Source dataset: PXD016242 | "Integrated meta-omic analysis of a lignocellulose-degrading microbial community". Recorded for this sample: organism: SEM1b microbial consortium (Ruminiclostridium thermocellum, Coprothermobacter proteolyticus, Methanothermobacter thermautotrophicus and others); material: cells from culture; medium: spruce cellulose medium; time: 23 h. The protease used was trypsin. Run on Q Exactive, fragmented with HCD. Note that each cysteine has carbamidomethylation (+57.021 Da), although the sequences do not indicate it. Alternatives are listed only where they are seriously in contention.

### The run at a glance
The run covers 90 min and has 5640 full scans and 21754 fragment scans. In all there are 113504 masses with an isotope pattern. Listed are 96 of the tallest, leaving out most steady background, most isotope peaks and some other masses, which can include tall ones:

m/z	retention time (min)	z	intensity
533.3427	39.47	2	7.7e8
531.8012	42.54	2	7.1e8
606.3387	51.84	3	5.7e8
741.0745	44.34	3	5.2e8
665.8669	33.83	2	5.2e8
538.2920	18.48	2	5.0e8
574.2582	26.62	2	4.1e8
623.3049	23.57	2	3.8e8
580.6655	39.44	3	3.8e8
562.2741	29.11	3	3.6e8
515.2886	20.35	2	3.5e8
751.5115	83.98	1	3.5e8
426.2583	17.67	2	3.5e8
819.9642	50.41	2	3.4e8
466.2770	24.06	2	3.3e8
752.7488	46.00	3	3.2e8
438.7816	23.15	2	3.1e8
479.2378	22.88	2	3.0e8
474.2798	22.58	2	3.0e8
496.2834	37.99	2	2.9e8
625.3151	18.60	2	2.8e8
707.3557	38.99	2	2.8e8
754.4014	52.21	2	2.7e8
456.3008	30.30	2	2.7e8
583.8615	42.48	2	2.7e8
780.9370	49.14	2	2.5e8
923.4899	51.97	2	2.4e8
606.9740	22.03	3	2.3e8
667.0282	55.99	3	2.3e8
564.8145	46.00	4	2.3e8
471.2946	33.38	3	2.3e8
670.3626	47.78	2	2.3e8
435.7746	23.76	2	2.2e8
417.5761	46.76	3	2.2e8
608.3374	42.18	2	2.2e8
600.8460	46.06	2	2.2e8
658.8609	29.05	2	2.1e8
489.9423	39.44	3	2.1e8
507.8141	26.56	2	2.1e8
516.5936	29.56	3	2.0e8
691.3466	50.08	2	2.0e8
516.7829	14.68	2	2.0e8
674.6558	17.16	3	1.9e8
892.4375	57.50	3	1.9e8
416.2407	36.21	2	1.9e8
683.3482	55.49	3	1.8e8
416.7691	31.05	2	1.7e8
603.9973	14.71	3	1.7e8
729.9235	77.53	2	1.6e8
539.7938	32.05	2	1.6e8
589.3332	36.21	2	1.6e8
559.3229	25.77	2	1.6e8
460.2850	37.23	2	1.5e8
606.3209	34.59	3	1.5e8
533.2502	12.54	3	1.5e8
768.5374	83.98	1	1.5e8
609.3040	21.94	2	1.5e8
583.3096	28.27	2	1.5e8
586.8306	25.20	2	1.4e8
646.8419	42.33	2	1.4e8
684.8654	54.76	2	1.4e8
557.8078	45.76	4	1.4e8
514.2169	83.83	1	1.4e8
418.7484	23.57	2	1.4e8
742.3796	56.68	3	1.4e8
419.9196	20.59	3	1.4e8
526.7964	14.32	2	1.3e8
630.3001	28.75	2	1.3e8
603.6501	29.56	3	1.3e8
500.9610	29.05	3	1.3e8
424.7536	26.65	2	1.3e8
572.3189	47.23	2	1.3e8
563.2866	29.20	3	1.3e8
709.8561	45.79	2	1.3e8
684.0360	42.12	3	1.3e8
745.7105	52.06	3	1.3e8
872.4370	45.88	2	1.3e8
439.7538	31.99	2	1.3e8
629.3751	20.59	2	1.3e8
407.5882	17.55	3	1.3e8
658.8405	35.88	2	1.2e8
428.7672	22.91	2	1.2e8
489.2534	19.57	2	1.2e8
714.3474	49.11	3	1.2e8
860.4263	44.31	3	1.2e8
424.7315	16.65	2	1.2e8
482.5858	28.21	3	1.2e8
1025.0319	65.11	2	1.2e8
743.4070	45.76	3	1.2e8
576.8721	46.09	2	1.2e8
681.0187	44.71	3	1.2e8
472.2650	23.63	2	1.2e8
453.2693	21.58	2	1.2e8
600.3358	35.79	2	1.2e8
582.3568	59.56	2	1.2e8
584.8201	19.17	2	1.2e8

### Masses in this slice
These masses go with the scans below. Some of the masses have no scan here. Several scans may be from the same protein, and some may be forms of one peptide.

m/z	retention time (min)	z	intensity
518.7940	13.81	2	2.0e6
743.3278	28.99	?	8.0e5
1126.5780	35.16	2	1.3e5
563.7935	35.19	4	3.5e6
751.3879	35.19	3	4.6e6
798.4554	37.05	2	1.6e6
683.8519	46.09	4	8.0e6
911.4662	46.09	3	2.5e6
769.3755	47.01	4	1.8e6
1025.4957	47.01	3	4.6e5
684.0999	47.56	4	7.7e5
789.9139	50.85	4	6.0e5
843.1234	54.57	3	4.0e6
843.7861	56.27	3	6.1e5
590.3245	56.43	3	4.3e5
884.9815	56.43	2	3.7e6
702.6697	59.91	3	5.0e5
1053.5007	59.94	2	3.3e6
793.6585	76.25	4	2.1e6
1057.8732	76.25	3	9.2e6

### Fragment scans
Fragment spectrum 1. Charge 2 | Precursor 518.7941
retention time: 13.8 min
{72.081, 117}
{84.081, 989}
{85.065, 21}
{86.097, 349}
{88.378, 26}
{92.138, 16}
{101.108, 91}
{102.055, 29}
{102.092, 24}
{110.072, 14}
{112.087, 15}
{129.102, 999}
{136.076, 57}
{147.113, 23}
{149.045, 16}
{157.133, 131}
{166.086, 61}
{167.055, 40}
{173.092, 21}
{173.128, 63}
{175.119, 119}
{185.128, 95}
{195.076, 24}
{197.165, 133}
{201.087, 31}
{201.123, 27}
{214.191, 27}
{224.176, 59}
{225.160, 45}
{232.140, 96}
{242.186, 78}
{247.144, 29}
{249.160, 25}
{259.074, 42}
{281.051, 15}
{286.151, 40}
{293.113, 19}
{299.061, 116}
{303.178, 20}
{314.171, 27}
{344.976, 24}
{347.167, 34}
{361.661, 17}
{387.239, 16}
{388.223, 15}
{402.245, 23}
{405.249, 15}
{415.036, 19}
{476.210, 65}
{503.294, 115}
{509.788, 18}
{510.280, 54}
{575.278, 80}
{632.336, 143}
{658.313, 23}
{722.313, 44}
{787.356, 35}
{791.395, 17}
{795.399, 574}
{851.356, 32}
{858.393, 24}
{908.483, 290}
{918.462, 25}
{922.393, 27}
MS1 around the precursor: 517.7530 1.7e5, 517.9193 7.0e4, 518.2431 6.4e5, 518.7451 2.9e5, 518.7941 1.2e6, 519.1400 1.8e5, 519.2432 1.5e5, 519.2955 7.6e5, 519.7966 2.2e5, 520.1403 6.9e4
Marked peaks: 175.119: y(1), 303.178: y(2), 402.245: y(3), 503.294: y(4), 632.336: y(5), 795.399: y(6), 908.483: y(7), 242.186: b(2), 405.249: b(3), 286.151: y(2)-17, 224.176: b(2)-18, 225.160: b(2)-17, 387.239: b(3)-18, 388.223: b(3)-17, 101.108: a(1), 214.191: a(2), 509.788: parent-18^2, 510.280: parent-17^2, 72.081: immonium V, 84.081: immonium K-17, 86.097: immonium L/I, 102.055: immonium E, 112.087: immonium R-17, 136.076: immonium Y
Sequence: KLYETVQR - very high
Protein: Fe-S oxidoreductase (COPRO5265_1239, B5Y9U8, Coprothermobacter proteolyticus)
Probable co-eluting peptide: LAEM[+15.9949]VEDGR (2+), giving 185.128: b(2), 232.140: y(2), 314.171: b(3), 347.167: y(3), 476.210: y(4), 575.278: y(5), 722.313: y(6), 851.356: y(7), 922.393: y(8)

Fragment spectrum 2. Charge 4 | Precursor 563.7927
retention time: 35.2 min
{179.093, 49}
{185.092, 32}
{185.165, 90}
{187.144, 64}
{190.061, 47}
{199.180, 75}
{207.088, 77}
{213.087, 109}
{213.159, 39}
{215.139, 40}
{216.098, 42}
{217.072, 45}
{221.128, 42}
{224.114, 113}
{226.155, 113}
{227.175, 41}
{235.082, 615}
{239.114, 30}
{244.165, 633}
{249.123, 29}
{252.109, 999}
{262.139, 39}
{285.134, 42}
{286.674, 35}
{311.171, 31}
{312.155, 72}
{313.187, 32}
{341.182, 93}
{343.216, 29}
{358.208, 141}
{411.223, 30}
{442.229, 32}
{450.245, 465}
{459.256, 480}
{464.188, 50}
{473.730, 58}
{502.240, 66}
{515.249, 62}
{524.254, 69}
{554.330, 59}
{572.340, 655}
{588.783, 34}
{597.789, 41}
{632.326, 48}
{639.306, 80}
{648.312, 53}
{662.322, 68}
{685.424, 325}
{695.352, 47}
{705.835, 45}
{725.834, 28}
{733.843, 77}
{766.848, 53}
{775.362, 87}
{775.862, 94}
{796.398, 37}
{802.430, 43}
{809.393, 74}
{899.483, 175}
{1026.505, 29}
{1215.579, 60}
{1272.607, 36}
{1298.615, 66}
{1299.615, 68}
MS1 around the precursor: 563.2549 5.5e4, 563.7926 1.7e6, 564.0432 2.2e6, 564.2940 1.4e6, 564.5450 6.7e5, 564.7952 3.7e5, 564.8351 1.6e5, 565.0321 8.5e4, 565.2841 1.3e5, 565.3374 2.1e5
Marked peaks: 244.165: y(2), 358.208: y(3), 459.256: y(4), 572.340: y(5), 286.674: y(5)^2, 685.424: y(6), 343.216: y(6)^2, 252.109: b(2), 464.188: b(4), 662.322: b(6), 809.393: b(7), 473.730: b(8)^2, 524.254: b(9)^2, 597.789: b(10)^2, 648.312: b(11)^2, 733.843: b(13)^2, 632.326: b(17)^3, 226.155: y(2)-18, 341.182: y(3)-17, 442.229: y(4)-17, 221.128: y(4)-18^2, 554.330: y(5)-18, 235.082: b(2)-17, 515.249: b(9)-18^2, 588.783: b(10)-18^2, 639.306: b(11)-18^2, 775.362: b(14)-18^2, 224.114: a(2), 185.092: internal PD-28, 187.144: internal TL-28, 199.180: internal LL-28, 213.087: internal PD, 215.139: internal TL, 216.098: internal TN, 227.175: internal LL, 239.114: internal HT, 249.123: internal TF, 285.134: internal FH, 312.155: internal PDV, 411.223: internal PDVV, 695.352: internal PDVVFH, 775.862: b(14)-18^2 13C
Sequence: NHPDVVFHTFTNGTLLTNPK - very high
Protein: Fe-S oxidoreductase (COPRO5265_1239, B5Y9U8, Coprothermobacter proteolyticus)

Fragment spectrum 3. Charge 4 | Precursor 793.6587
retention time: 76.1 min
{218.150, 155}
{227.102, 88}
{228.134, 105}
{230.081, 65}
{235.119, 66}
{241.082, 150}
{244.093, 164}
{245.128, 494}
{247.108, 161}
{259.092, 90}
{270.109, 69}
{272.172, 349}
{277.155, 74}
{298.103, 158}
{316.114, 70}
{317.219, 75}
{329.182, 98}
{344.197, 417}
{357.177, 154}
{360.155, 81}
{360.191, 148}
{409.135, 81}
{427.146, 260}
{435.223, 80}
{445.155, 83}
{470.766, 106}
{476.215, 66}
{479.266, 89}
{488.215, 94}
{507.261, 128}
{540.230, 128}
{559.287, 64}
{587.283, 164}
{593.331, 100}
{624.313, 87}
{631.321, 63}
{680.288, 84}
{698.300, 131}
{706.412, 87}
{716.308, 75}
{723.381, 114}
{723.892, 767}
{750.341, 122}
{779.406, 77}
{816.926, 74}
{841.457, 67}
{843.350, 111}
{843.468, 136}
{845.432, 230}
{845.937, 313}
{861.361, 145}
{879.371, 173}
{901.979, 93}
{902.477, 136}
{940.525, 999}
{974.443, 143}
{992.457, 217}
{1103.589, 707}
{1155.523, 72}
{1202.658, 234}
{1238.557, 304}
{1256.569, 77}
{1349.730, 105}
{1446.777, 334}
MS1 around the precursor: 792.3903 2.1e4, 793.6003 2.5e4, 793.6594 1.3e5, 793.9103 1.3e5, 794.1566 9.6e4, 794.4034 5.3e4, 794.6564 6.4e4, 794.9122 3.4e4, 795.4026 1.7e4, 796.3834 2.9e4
Marked peaks: 218.150: y(2), 317.219: y(3), 593.331: y(5), 706.412: y(6), 843.468: y(7), 940.525: y(8), 470.766: y(8)^2, 1103.589: y(9), 1202.658: y(10), 1349.730: y(11), 1446.777: y(12), 723.892: y(12)^2, 816.926: y(14)^2, 845.432: y(15)^2, 901.979: y(16)^2, 316.114: b(3), 445.155: b(4), 716.308: b(7), 879.371: b(8), 992.457: b(9), 1155.523: b(10), 1256.569: b(11), 779.406: y(13)-18^2, 298.103: b(3)-18, 427.146: b(4)-18, 540.230: b(5)-18, 698.300: b(7)-18, 861.361: b(8)-18, 974.443: b(9)-18, 1238.557: b(11)-18, 227.102: internal EP, 228.134: internal LGG, 235.119: internal PH, 241.082: internal EE-18, 244.093: internal GGE, 245.128: internal PF, 259.092: internal EE, 277.155: internal YL, 344.197: internal PFV, 357.177: internal LGGE, 360.191: internal VYP, 435.223: internal LGTY, 507.261: internal PFVY, 624.313: internal PHLFE, 723.381: internal PHLFEV, 845.937: y(15)^2 13C, 902.477: y(16)^2 13C
Sequence: EGEELGTYLYTILGGEPFVYPHLFEVAK - very high
Protein: Fe-S oxidoreductase (COPRO5265_1239, B5Y9U8, Coprothermobacter proteolyticus)

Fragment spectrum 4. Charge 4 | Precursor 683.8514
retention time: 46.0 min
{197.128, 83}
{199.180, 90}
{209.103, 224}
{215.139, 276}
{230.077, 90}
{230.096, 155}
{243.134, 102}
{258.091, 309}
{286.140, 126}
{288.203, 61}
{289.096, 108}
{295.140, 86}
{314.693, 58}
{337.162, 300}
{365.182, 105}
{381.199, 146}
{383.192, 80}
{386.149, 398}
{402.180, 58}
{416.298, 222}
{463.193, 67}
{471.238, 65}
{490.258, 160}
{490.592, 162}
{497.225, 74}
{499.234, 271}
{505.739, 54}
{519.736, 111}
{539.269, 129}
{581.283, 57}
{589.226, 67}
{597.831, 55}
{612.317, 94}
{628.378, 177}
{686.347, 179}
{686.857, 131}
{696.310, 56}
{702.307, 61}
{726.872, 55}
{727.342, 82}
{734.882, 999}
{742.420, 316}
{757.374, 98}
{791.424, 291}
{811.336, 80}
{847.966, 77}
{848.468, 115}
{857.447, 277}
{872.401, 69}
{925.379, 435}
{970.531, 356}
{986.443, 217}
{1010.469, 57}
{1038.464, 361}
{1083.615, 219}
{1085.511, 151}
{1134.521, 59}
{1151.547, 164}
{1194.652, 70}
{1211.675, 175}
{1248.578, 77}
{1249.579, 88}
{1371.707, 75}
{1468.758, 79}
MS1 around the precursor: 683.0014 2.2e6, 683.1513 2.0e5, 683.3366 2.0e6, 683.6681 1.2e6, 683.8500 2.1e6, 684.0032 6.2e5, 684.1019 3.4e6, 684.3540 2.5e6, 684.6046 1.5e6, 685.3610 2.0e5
Marked peaks: 288.203: y(2), 416.298: y(3), 628.378: y(5), 314.693: y(5)^2, 742.420: y(6), 857.447: y(7), 970.531: y(8), 1083.615: y(9), 1211.675: y(10), 1371.707: y(11), 1468.758: y(12), 734.882: y(12)^2, 490.258: y(12)^3, 791.424: y(13)^2, 847.966: y(14)^2, 209.103: b(2), 337.162: b(3), 581.283: b(5), 696.310: b(6), 811.336: b(7), 925.379: b(8), 463.193: b(8)^2, 1038.464: b(9), 519.736: b(9)^2, 1151.547: b(10), 1194.652: y(10)-17, 597.831: y(10)-17^2, 1134.521: b(10)-17, 1010.469: a(9), 230.077: internal DN, 230.096: internal PC-28, 258.091: internal PC, 289.096: internal CQ, 386.149: internal PCQ, 402.180: internal CQI, 499.234: internal LPCQ, 589.226: internal PFDDN, 612.317: internal PCQII, 702.307: internal PFDDNL, 727.342: internal PCQIID, 490.592: y(12)^3 13C, 848.468: y(14)^2 13C
Sequence: AHQPFDDNLLLPCQIIDNPDKLR - very high
Protein: Fe-S oxidoreductase (COPRO5265_1239, B5Y9U8, Coprothermobacter proteolyticus)

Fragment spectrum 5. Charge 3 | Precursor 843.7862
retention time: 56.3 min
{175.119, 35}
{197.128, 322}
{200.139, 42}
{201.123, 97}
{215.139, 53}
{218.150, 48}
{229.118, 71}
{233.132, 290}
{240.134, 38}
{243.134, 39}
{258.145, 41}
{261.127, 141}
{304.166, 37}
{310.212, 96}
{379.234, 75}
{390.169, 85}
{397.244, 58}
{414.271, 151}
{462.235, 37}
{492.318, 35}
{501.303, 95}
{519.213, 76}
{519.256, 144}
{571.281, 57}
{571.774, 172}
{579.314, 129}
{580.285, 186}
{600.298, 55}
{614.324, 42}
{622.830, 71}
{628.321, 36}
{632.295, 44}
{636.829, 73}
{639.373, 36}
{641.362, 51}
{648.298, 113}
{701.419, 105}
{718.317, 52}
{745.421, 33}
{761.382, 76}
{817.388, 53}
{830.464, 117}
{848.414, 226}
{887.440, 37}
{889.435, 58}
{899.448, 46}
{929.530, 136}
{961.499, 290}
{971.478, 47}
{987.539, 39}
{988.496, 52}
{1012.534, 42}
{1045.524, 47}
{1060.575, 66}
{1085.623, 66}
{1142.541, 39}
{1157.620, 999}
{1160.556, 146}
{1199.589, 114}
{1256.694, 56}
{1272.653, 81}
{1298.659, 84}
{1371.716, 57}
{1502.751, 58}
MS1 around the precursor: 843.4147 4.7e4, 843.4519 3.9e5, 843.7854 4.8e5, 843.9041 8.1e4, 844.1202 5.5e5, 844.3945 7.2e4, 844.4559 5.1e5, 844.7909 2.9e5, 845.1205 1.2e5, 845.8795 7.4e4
Marked peaks: 462.235: y(3), 519.256: y(4), 648.298: y(5), 761.382: y(6), 848.414: y(7), 961.499: y(8), 1060.575: y(9), 1157.620: y(10), 579.314: y(10)^2, 1256.694: y(11), 261.127: b(2), 390.169: b(3), 519.213: b(4), 632.295: b(5), 889.435: b(7), 988.496: b(8), 1045.524: b(9), 580.285: b(10)^2, 1272.653: b(11), 636.829: b(11)^2, 1371.716: b(12), 258.145: y(2)-18, 197.128: b(2)-64, 971.478: b(8)-17, 1142.541: b(10)-17, 571.281: b(10)-18^2, 571.774: b(10)-17^2, 628.321: b(11)-17^2, 233.132: a(2), 201.123: internal IS, 215.139: internal IE-28, 229.118: internal EV, 243.134: internal IE, 310.212: internal IVP, 397.244: internal PVIS, 639.373: internal PVISIE
Sequence: M[+15.9949]IEQ[+0.9840]LKEVGNIVPVISIEGWEK picked at isotope +1 - high
Protein: Fe-S oxidoreductase (COPRO5265_1239, B5Y9U8, Coprothermobacter proteolyticus)

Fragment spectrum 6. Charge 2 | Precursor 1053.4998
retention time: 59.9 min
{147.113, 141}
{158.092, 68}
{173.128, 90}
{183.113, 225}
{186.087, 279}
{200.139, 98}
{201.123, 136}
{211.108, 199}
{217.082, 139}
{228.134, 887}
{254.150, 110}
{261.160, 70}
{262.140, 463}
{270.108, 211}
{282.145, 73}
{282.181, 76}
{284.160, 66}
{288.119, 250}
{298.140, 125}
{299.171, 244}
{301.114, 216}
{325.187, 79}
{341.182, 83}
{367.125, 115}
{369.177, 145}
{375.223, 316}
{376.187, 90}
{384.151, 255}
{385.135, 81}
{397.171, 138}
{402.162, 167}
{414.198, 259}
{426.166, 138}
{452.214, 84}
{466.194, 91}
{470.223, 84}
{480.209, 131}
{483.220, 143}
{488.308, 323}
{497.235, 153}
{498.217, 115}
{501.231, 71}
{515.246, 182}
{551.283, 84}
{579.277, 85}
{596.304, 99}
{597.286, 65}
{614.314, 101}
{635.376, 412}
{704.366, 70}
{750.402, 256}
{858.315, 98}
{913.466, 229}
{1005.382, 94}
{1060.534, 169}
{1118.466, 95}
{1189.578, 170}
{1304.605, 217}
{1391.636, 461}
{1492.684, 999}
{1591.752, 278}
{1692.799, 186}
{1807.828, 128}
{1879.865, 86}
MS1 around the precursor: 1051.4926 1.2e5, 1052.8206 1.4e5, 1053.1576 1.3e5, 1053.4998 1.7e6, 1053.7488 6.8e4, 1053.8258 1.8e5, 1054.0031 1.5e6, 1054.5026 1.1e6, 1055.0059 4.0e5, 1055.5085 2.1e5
Marked peaks: 147.113: y(1), 262.140: y(2), 375.223: y(3), 488.308: y(4), 635.376: y(5), 750.402: y(6), 913.466: y(7), 1060.534: y(8), 1189.578: y(9), 1304.605: y(10), 1391.636: y(11), 1492.684: y(12), 1591.752: y(13), 1692.799: y(14), 1807.828: y(15), 228.134: b(2), 299.171: b(3), 414.198: b(4), 515.246: b(5), 614.314: b(6), 211.108: b(2)-17, 282.145: b(3)-17, 397.171: b(4)-17, 497.235: b(5)-18, 498.217: b(5)-17, 596.304: b(6)-18, 597.286: b(6)-17, 200.139: a(2), 158.092: internal NA-28, 173.128: internal TV-28, 183.113: internal TV-18, 186.087: internal NA, 201.123: internal TV, 217.082: internal DT, 261.160: internal FL, 270.108: internal ADT-18, 288.119: internal ADT, 301.114: internal NAD, 376.187: internal DFL, 402.162: internal NADT, 426.166: internal FYD
Sequence: LNADTVTSDEFYDFLIDK - very high
Protein: Fe-S oxidoreductase (COPRO5265_1239, B5Y9U8, Coprothermobacter proteolyticus)

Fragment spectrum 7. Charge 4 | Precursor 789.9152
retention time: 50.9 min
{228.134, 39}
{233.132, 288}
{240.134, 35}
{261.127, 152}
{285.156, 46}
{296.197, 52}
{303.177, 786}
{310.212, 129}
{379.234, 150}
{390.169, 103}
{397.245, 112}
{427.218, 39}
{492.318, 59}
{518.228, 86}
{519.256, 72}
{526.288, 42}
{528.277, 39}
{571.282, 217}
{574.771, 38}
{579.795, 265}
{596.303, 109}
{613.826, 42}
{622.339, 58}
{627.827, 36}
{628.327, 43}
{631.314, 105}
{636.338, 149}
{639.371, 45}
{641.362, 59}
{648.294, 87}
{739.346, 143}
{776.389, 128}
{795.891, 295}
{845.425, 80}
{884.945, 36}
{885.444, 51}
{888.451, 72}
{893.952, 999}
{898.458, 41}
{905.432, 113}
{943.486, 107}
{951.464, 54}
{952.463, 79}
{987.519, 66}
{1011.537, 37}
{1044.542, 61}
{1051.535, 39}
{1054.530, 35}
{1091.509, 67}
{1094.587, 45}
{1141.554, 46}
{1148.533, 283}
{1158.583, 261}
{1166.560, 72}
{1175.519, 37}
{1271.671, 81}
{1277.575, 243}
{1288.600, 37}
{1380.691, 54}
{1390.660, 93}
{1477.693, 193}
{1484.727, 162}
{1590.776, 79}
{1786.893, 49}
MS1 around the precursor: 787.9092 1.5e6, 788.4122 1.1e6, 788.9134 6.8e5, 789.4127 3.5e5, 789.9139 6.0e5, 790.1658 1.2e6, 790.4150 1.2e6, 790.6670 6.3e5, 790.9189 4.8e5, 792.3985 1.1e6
Marked peaks: 303.177: y(2), 519.256: y(4), 648.294: y(5), 776.389: y(6), 905.432: y(7), 1091.509: y(8), 1148.533: y(9), 574.771: y(9)^2, 1277.575: y(10), 1390.660: y(11), 1477.693: y(12), 739.346: y(12)^2, 1590.776: y(13), 795.891: y(13)^2, 845.425: y(14)^2, 1786.893: y(15), 893.952: y(15)^2, 596.303: y(15)^3, 943.486: y(16)^2, 261.127: b(2), 390.169: b(3), 518.228: b(4), 631.314: b(5), 888.451: b(7), 987.519: b(8), 1044.542: b(9), 1158.583: b(10), 579.795: b(10)^2, 1271.671: b(11), 636.338: b(11)^2, 884.945: y(15)-18^2, 885.444: y(15)-17^2, 1094.587: b(10)-64, 1141.554: b(10)-17, 571.282: b(10)-17^2, 627.827: b(11)-17^2, 233.132: a(2), 228.134: internal NI, 285.156: internal GNI, 296.197: internal VPV, 310.212: internal IVP, 397.245: internal PVIS, 639.371: internal PVISIE, 628.327: b(11)-17^2 13C
Sequence: M[+15.9949]IEQLKEVGNIVPVISIEGWEKETDQR - very high
Protein: Fe-S oxidoreductase (COPRO5265_1239, B5Y9U8, Coprothermobacter proteolyticus)

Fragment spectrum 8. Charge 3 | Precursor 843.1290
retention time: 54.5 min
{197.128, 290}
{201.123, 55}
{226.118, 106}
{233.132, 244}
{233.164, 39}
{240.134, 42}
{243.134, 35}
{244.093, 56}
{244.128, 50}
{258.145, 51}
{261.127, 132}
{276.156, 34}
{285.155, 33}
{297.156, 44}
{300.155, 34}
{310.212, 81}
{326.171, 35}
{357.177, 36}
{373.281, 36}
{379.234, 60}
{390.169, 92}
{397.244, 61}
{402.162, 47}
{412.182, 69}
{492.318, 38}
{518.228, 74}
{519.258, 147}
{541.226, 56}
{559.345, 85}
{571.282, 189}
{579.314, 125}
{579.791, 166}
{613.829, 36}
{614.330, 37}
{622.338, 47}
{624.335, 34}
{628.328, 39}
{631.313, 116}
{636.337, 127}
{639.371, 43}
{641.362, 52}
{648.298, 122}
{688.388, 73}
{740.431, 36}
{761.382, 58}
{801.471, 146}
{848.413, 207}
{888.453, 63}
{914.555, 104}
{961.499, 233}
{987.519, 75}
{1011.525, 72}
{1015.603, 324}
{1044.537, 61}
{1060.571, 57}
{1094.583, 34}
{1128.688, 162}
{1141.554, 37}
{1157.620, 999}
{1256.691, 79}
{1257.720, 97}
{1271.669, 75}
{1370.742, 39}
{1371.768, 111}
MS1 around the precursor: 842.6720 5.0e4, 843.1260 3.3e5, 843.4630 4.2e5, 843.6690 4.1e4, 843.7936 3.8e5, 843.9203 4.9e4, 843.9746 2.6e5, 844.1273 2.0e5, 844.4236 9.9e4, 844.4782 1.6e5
Against scan 7, the neutral mass is about 629.27 Da lighter. Shared peaks include scan 7's b(4), b(5), b(7), b(8), b(9), b(10)^2, b(11) and b(11)^2. Moved by the same mass: that scan's y(9) to 519.258 (y(4) here), y(10) to 648.298 (y(5) here), y(11) to 761.382 (y(6) here), y(12) to 848.413 (y(7) here), y(13) to 961.499 (y(8) here).
Marked peaks: 276.156: y(2), 519.258: y(4), 648.298: y(5), 761.382: y(6), 848.413: y(7), 961.499: y(8), 1060.571: y(9), 1157.620: y(10), 579.314: y(10)^2, 1256.691: y(11), 261.127: b(2), 390.169: b(3), 518.228: b(4), 631.313: b(5), 888.453: b(7), 987.519: b(8), 1044.537: b(9), 579.791: b(10)^2, 1271.669: b(11), 636.337: b(11)^2, 1370.742: b(12), 258.145: y(2)-18, 197.128: b(2)-64, 326.171: b(3)-64, 1094.583: b(10)-64, 1141.554: b(10)-17, 571.282: b(10)-17^2, 233.132: a(2), 201.123: internal IS, 243.134: internal IE, 285.155: internal GNI, 300.155: internal IEG, 310.212: internal IVP, 397.244: internal PVIS, 639.371: internal PVISIE
Sequence: M[+15.9949]IEQLKEVGNIVPVISIEGWEK - high
Protein: Fe-S oxidoreductase (COPRO5265_1239, B5Y9U8, Coprothermobacter proteolyticus)

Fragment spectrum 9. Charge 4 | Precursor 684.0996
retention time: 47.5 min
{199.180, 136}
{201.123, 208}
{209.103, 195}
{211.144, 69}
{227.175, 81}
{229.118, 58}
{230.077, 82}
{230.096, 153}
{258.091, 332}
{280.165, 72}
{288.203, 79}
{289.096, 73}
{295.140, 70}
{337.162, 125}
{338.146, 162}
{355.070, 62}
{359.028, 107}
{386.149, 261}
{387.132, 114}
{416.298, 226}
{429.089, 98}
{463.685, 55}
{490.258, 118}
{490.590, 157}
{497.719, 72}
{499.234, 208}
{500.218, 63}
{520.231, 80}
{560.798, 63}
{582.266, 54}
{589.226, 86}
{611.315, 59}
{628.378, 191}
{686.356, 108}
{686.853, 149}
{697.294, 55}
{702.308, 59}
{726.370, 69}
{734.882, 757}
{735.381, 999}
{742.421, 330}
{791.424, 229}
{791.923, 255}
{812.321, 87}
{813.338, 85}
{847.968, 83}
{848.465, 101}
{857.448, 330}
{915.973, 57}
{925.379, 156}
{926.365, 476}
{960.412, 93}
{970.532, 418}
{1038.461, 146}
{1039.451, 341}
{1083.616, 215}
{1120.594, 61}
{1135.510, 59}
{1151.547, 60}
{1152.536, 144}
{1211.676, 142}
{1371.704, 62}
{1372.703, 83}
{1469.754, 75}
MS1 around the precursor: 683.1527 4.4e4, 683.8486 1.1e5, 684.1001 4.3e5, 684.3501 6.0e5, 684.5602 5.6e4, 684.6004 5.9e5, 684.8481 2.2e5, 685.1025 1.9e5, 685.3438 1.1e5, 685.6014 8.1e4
Relative to scan 4, the neutral mass is about 0.99 Da heavier. The peaks in common include scan 4's y(8), y(9), y(10), y(11), y(12)^2, y(12)^3, y(13)^2 and y(14)^2. Moved by the same mass: scan 4's b(3) to 338.146, b(5) to 582.266, b(6) to 697.294, b(7) to 812.321, b(8) to 926.365.
Marked peaks: 288.203: y(2), 416.298: y(3), 628.378: y(5), 742.421: y(6), 857.448: y(7), 970.532: y(8), 1083.616: y(9), 1211.676: y(10), 1371.704: y(11), 686.356: y(11)^2, 734.882: y(12)^2, 490.258: y(12)^3, 791.424: y(13)^2, 847.968: y(14)^2, 209.103: b(2), 338.146: b(3), 582.266: b(5), 697.294: b(6), 812.321: b(7), 926.365: b(8), 463.685: b(8)^2, 1039.451: b(9), 520.231: b(9)^2, 1152.536: b(10), 726.370: y(12)-17^2, 1135.510: b(10)-17, 199.180: internal LL-28, 201.123: internal ID-28, 211.144: internal LP, 227.175: internal LL, 229.118: internal ID, 230.077: internal DN, 230.096: internal PC-28, 258.091: internal PC, 289.096: internal CQ, 386.149: internal PCQ, 499.234: internal LPCQ, 589.226: internal PFDDN, 702.308: internal PFDDNL, 490.590: y(12)^3 13C, 686.853: y(11)^2 13C, 735.381: y(12)^2 13C, 791.923: y(13)^2 13C, 848.465: y(14)^2 13C, 1372.703: y(11) 13C
Sequence: AHQ[+0.9840]PFDDNLLLPCQIIDNPDKLR - high
Protein: Fe-S oxidoreductase (COPRO5265_1239, B5Y9U8, Coprothermobacter proteolyticus)

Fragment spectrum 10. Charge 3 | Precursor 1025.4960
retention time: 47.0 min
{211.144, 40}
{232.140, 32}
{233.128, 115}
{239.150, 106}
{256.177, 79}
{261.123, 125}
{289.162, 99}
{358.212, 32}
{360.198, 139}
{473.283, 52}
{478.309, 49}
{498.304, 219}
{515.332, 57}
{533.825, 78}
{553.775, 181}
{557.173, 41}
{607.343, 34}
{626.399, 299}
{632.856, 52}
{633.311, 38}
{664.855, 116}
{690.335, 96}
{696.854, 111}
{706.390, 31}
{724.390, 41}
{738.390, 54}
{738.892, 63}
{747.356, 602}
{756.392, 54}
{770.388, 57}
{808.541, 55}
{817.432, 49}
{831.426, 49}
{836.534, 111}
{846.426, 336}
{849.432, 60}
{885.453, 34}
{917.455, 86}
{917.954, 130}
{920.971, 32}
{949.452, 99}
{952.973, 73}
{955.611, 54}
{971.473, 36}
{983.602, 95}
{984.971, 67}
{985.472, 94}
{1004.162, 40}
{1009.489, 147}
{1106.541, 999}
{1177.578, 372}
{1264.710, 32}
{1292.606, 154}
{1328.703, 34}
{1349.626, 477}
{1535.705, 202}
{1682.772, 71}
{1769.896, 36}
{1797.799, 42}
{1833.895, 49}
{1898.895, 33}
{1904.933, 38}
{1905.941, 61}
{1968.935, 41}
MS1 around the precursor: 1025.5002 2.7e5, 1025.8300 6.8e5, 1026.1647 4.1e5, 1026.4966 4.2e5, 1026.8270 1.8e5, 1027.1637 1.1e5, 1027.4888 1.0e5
Marked peaks: 232.140: y(2), 289.162: y(3), 360.198: y(4), 473.283: y(5), 633.311: y(6), 690.335: y(7), 747.356: y(8), 846.426: y(9), 1009.489: y(10), 1106.541: y(11), 553.775: y(11)^2, 1177.578: y(12), 1292.606: y(13), 1349.626: y(14), 1535.705: y(15), 1682.772: y(16), 1797.799: y(17), 256.177: b(2), 498.304: b(4), 626.399: b(5), 836.534: b(7), 983.602: b(8), 696.854: b(11)^2, 770.388: b(12)^2, 949.452: b(15)^2, 1968.935: b(16), 984.971: b(16)^2, 239.150: b(2)-17, 1328.703: b(11)-64, 1833.895: b(15)-64, 1904.933: b(16)-64, 808.541: a(7), 955.611: a(8), 1004.162: parent-64^3, 211.144: internal PL, 233.128: internal PY-28, 261.123: internal PY, 358.212: internal PLF, 557.173: internal FM[+15.9949]M[+15.9949]D, 985.472: b(16)^2 13C, 1905.941: b(16)-64 13C
Sequence: VRLEKPLFM[+15.9949]M[+15.9949]DFWGDAPYVGGCIAGGR - very high
Protein: Fe-S oxidoreductase (COPRO5265_1239, B5Y9U8, Coprothermobacter proteolyticus)

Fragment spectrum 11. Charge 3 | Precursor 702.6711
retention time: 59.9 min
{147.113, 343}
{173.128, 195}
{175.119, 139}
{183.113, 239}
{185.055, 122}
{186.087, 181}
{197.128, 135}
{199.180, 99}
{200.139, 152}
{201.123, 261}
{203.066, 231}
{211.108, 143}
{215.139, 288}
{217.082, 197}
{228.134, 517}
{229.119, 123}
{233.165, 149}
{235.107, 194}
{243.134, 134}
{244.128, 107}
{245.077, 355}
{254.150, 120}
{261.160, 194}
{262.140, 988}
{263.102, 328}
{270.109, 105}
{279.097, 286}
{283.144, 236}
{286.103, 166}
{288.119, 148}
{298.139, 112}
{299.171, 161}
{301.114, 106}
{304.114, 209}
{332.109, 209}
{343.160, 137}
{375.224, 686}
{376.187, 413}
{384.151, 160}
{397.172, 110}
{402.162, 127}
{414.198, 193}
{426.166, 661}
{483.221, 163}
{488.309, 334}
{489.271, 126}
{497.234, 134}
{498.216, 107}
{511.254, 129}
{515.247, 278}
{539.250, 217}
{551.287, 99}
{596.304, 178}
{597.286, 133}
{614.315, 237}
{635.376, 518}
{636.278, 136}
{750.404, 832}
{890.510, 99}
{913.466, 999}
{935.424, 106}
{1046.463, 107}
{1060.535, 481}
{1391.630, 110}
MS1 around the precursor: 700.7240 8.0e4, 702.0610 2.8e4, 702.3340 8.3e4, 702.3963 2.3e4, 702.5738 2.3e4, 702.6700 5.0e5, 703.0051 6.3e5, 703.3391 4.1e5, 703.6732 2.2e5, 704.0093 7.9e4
Same neutral mass as scan 6, in a different charge state and at about the same time. Shared peaks include scan 6's y(2), y(3), y(4), y(5), y(6), y(7), y(8) and y(11).
Marked peaks: 147.113: y(1), 262.140: y(2), 375.224: y(3), 488.309: y(4), 635.376: y(5), 750.404: y(6), 913.466: y(7), 1060.535: y(8), 1391.630: y(11), 228.134: b(2), 299.171: b(3), 414.198: b(4), 515.247: b(5), 614.315: b(6), 1046.463: b(10), 244.128: y(2)-18, 211.108: b(2)-17, 397.172: b(4)-17, 497.234: b(5)-18, 498.216: b(5)-17, 596.304: b(6)-18, 597.286: b(6)-17, 200.139: a(2), 173.128: internal TV-28, 183.113: internal TV-18, 185.055: internal SD-18, 186.087: internal NA, 201.123: internal TV, 203.066: internal SD, 217.082: internal DT, 229.119: internal ID, 233.165: internal FL-28, 235.107: internal DF-28, 245.077: internal DE, 261.160: internal FL, 263.102: internal DF, 270.109: internal ADT-18, 279.097: internal YD, 286.103: internal TSD-18, 288.119: internal ADT, 301.114: internal NAD, 304.114: internal TSD, 332.109: internal SDE, 376.187: internal DFL, 402.162: internal NADT, 426.166: internal FYD, 489.271: internal DFLI, 539.250: internal YDFL
Sequence: LNADTVTSDEFYDFLIDK - very high
Protein: Fe-S oxidoreductase (COPRO5265_1239, B5Y9U8, Coprothermobacter proteolyticus)

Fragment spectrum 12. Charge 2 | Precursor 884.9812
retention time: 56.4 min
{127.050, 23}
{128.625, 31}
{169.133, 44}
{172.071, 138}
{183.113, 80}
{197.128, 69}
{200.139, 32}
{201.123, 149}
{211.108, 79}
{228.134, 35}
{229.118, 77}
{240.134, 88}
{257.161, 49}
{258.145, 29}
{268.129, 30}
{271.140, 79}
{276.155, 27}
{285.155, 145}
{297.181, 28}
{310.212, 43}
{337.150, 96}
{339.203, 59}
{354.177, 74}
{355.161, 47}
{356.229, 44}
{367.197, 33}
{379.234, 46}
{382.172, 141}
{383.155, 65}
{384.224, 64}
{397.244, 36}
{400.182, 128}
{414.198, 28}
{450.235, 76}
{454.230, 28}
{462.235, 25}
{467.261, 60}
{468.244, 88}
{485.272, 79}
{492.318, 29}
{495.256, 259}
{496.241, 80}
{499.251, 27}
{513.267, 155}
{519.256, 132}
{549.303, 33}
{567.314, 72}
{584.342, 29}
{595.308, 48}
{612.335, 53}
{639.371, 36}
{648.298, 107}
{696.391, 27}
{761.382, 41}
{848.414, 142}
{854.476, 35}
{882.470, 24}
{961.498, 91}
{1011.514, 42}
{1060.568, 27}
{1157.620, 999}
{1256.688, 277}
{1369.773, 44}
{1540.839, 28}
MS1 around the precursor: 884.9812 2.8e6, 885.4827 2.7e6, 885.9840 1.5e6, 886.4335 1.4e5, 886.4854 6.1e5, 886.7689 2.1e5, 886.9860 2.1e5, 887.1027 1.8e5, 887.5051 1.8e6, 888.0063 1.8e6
Relative to scan 8, this peptide measures about 758.42 Da lighter. Recurring here: scan 8's y(4), y(5), y(6), y(7), y(8), y(9), y(10) and y(11). Moved by the same mass: scan 8's b(12) to 612.335 (b(6) here).
Marked peaks: 276.155: y(2), 462.235: y(3), 519.256: y(4), 648.298: y(5), 761.382: y(6), 848.414: y(7), 961.498: y(8), 1060.568: y(9), 1157.620: y(10), 1256.688: y(11), 1369.773: y(12), 1540.839: y(14), 229.118: b(2), 400.182: b(4), 513.267: b(5), 612.335: b(6), 211.108: b(2)-18, 268.129: b(3)-18, 382.172: b(4)-18, 383.155: b(4)-17, 495.256: b(5)-18, 496.241: b(5)-17, 595.308: b(6)-17, 201.123: a(2), 258.145: a(3), 485.272: a(5), 584.342: a(6), 169.133: internal VP-28, 172.071: internal GN, 197.128: internal VP, 200.139: internal NI-28, 228.134: internal NI, 271.140: internal VGN, 285.155: internal GNI, 310.212: internal IVP, 384.224: internal VGNI, 397.244: internal PVIS, 639.371: internal PVISIE
Sequence: EVGNIVPVISIEGWEK - very high
Protein: Fe-S oxidoreductase (COPRO5265_1239, B5Y9U8, Coprothermobacter proteolyticus)

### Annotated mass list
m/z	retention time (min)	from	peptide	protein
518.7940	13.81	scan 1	KLYETVQR	Fe-S oxidoreductase (B5Y9U8)
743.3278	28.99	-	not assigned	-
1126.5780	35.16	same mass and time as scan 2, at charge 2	NHPDVVFHTFTNGTLLTNPK	Fe-S oxidoreductase (B5Y9U8)
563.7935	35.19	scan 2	NHPDVVFHTFTNGTLLTNPK	Fe-S oxidoreductase (B5Y9U8)
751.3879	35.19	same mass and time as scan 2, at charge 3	NHPDVVFHTFTNGTLLTNPK	Fe-S oxidoreductase (B5Y9U8)
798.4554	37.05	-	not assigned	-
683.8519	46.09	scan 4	AHQPFDDNLLLPCQIIDNPDKLR	Fe-S oxidoreductase (B5Y9U8)
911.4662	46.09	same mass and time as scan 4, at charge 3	AHQPFDDNLLLPCQIIDNPDKLR	Fe-S oxidoreductase (B5Y9U8)
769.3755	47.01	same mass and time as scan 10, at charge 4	VRLEKPLFM[+15.9949]M[+15.9949]DFWGDAPYVGGCIAGGR	Fe-S oxidoreductase (B5Y9U8)
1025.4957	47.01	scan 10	VRLEKPLFM[+15.9949]M[+15.9949]DFWGDAPYVGGCIAGGR	Fe-S oxidoreductase (B5Y9U8)
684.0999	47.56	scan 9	AHQ[+0.9840]PFDDNLLLPCQIIDNPDKLR	Fe-S oxidoreductase (B5Y9U8)
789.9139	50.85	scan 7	M[+15.9949]IEQLKEVGNIVPVISIEGWEKETDQR	Fe-S oxidoreductase (B5Y9U8)
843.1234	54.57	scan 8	M[+15.9949]IEQLKEVGNIVPVISIEGWEK	Fe-S oxidoreductase (B5Y9U8)
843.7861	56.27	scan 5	M[+15.9949]IEQ[+0.9840]LKEVGNIVPVISIEGWEK picked at isotope +1	Fe-S oxidoreductase (B5Y9U8)
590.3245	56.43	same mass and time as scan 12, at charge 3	EVGNIVPVISIEGWEK	Fe-S oxidoreductase (B5Y9U8)
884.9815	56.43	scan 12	EVGNIVPVISIEGWEK	Fe-S oxidoreductase (B5Y9U8)
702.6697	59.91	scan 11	LNADTVTSDEFYDFLIDK	Fe-S oxidoreductase (B5Y9U8)
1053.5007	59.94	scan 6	LNADTVTSDEFYDFLIDK	Fe-S oxidoreductase (B5Y9U8)
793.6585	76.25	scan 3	EGEELGTYLYTILGGEPFVYPHLFEVAK	Fe-S oxidoreductase (B5Y9U8)
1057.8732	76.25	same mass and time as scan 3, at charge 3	EGEELGTYLYTILGGEPFVYPHLFEVAK	Fe-S oxidoreductase (B5Y9U8)

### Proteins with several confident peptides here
- Scans 1, 2, 3, 4, 5, 6, 7, 8, 9, 10, 11 and 12: 9 peptides of Fe-S oxidoreductase (COPRO5265_1239, B5Y9U8, Coprothermobacter proteolyticus). These scans cover residues 146-220, 252-269, 299-333 and 376-398 of its 477 residues.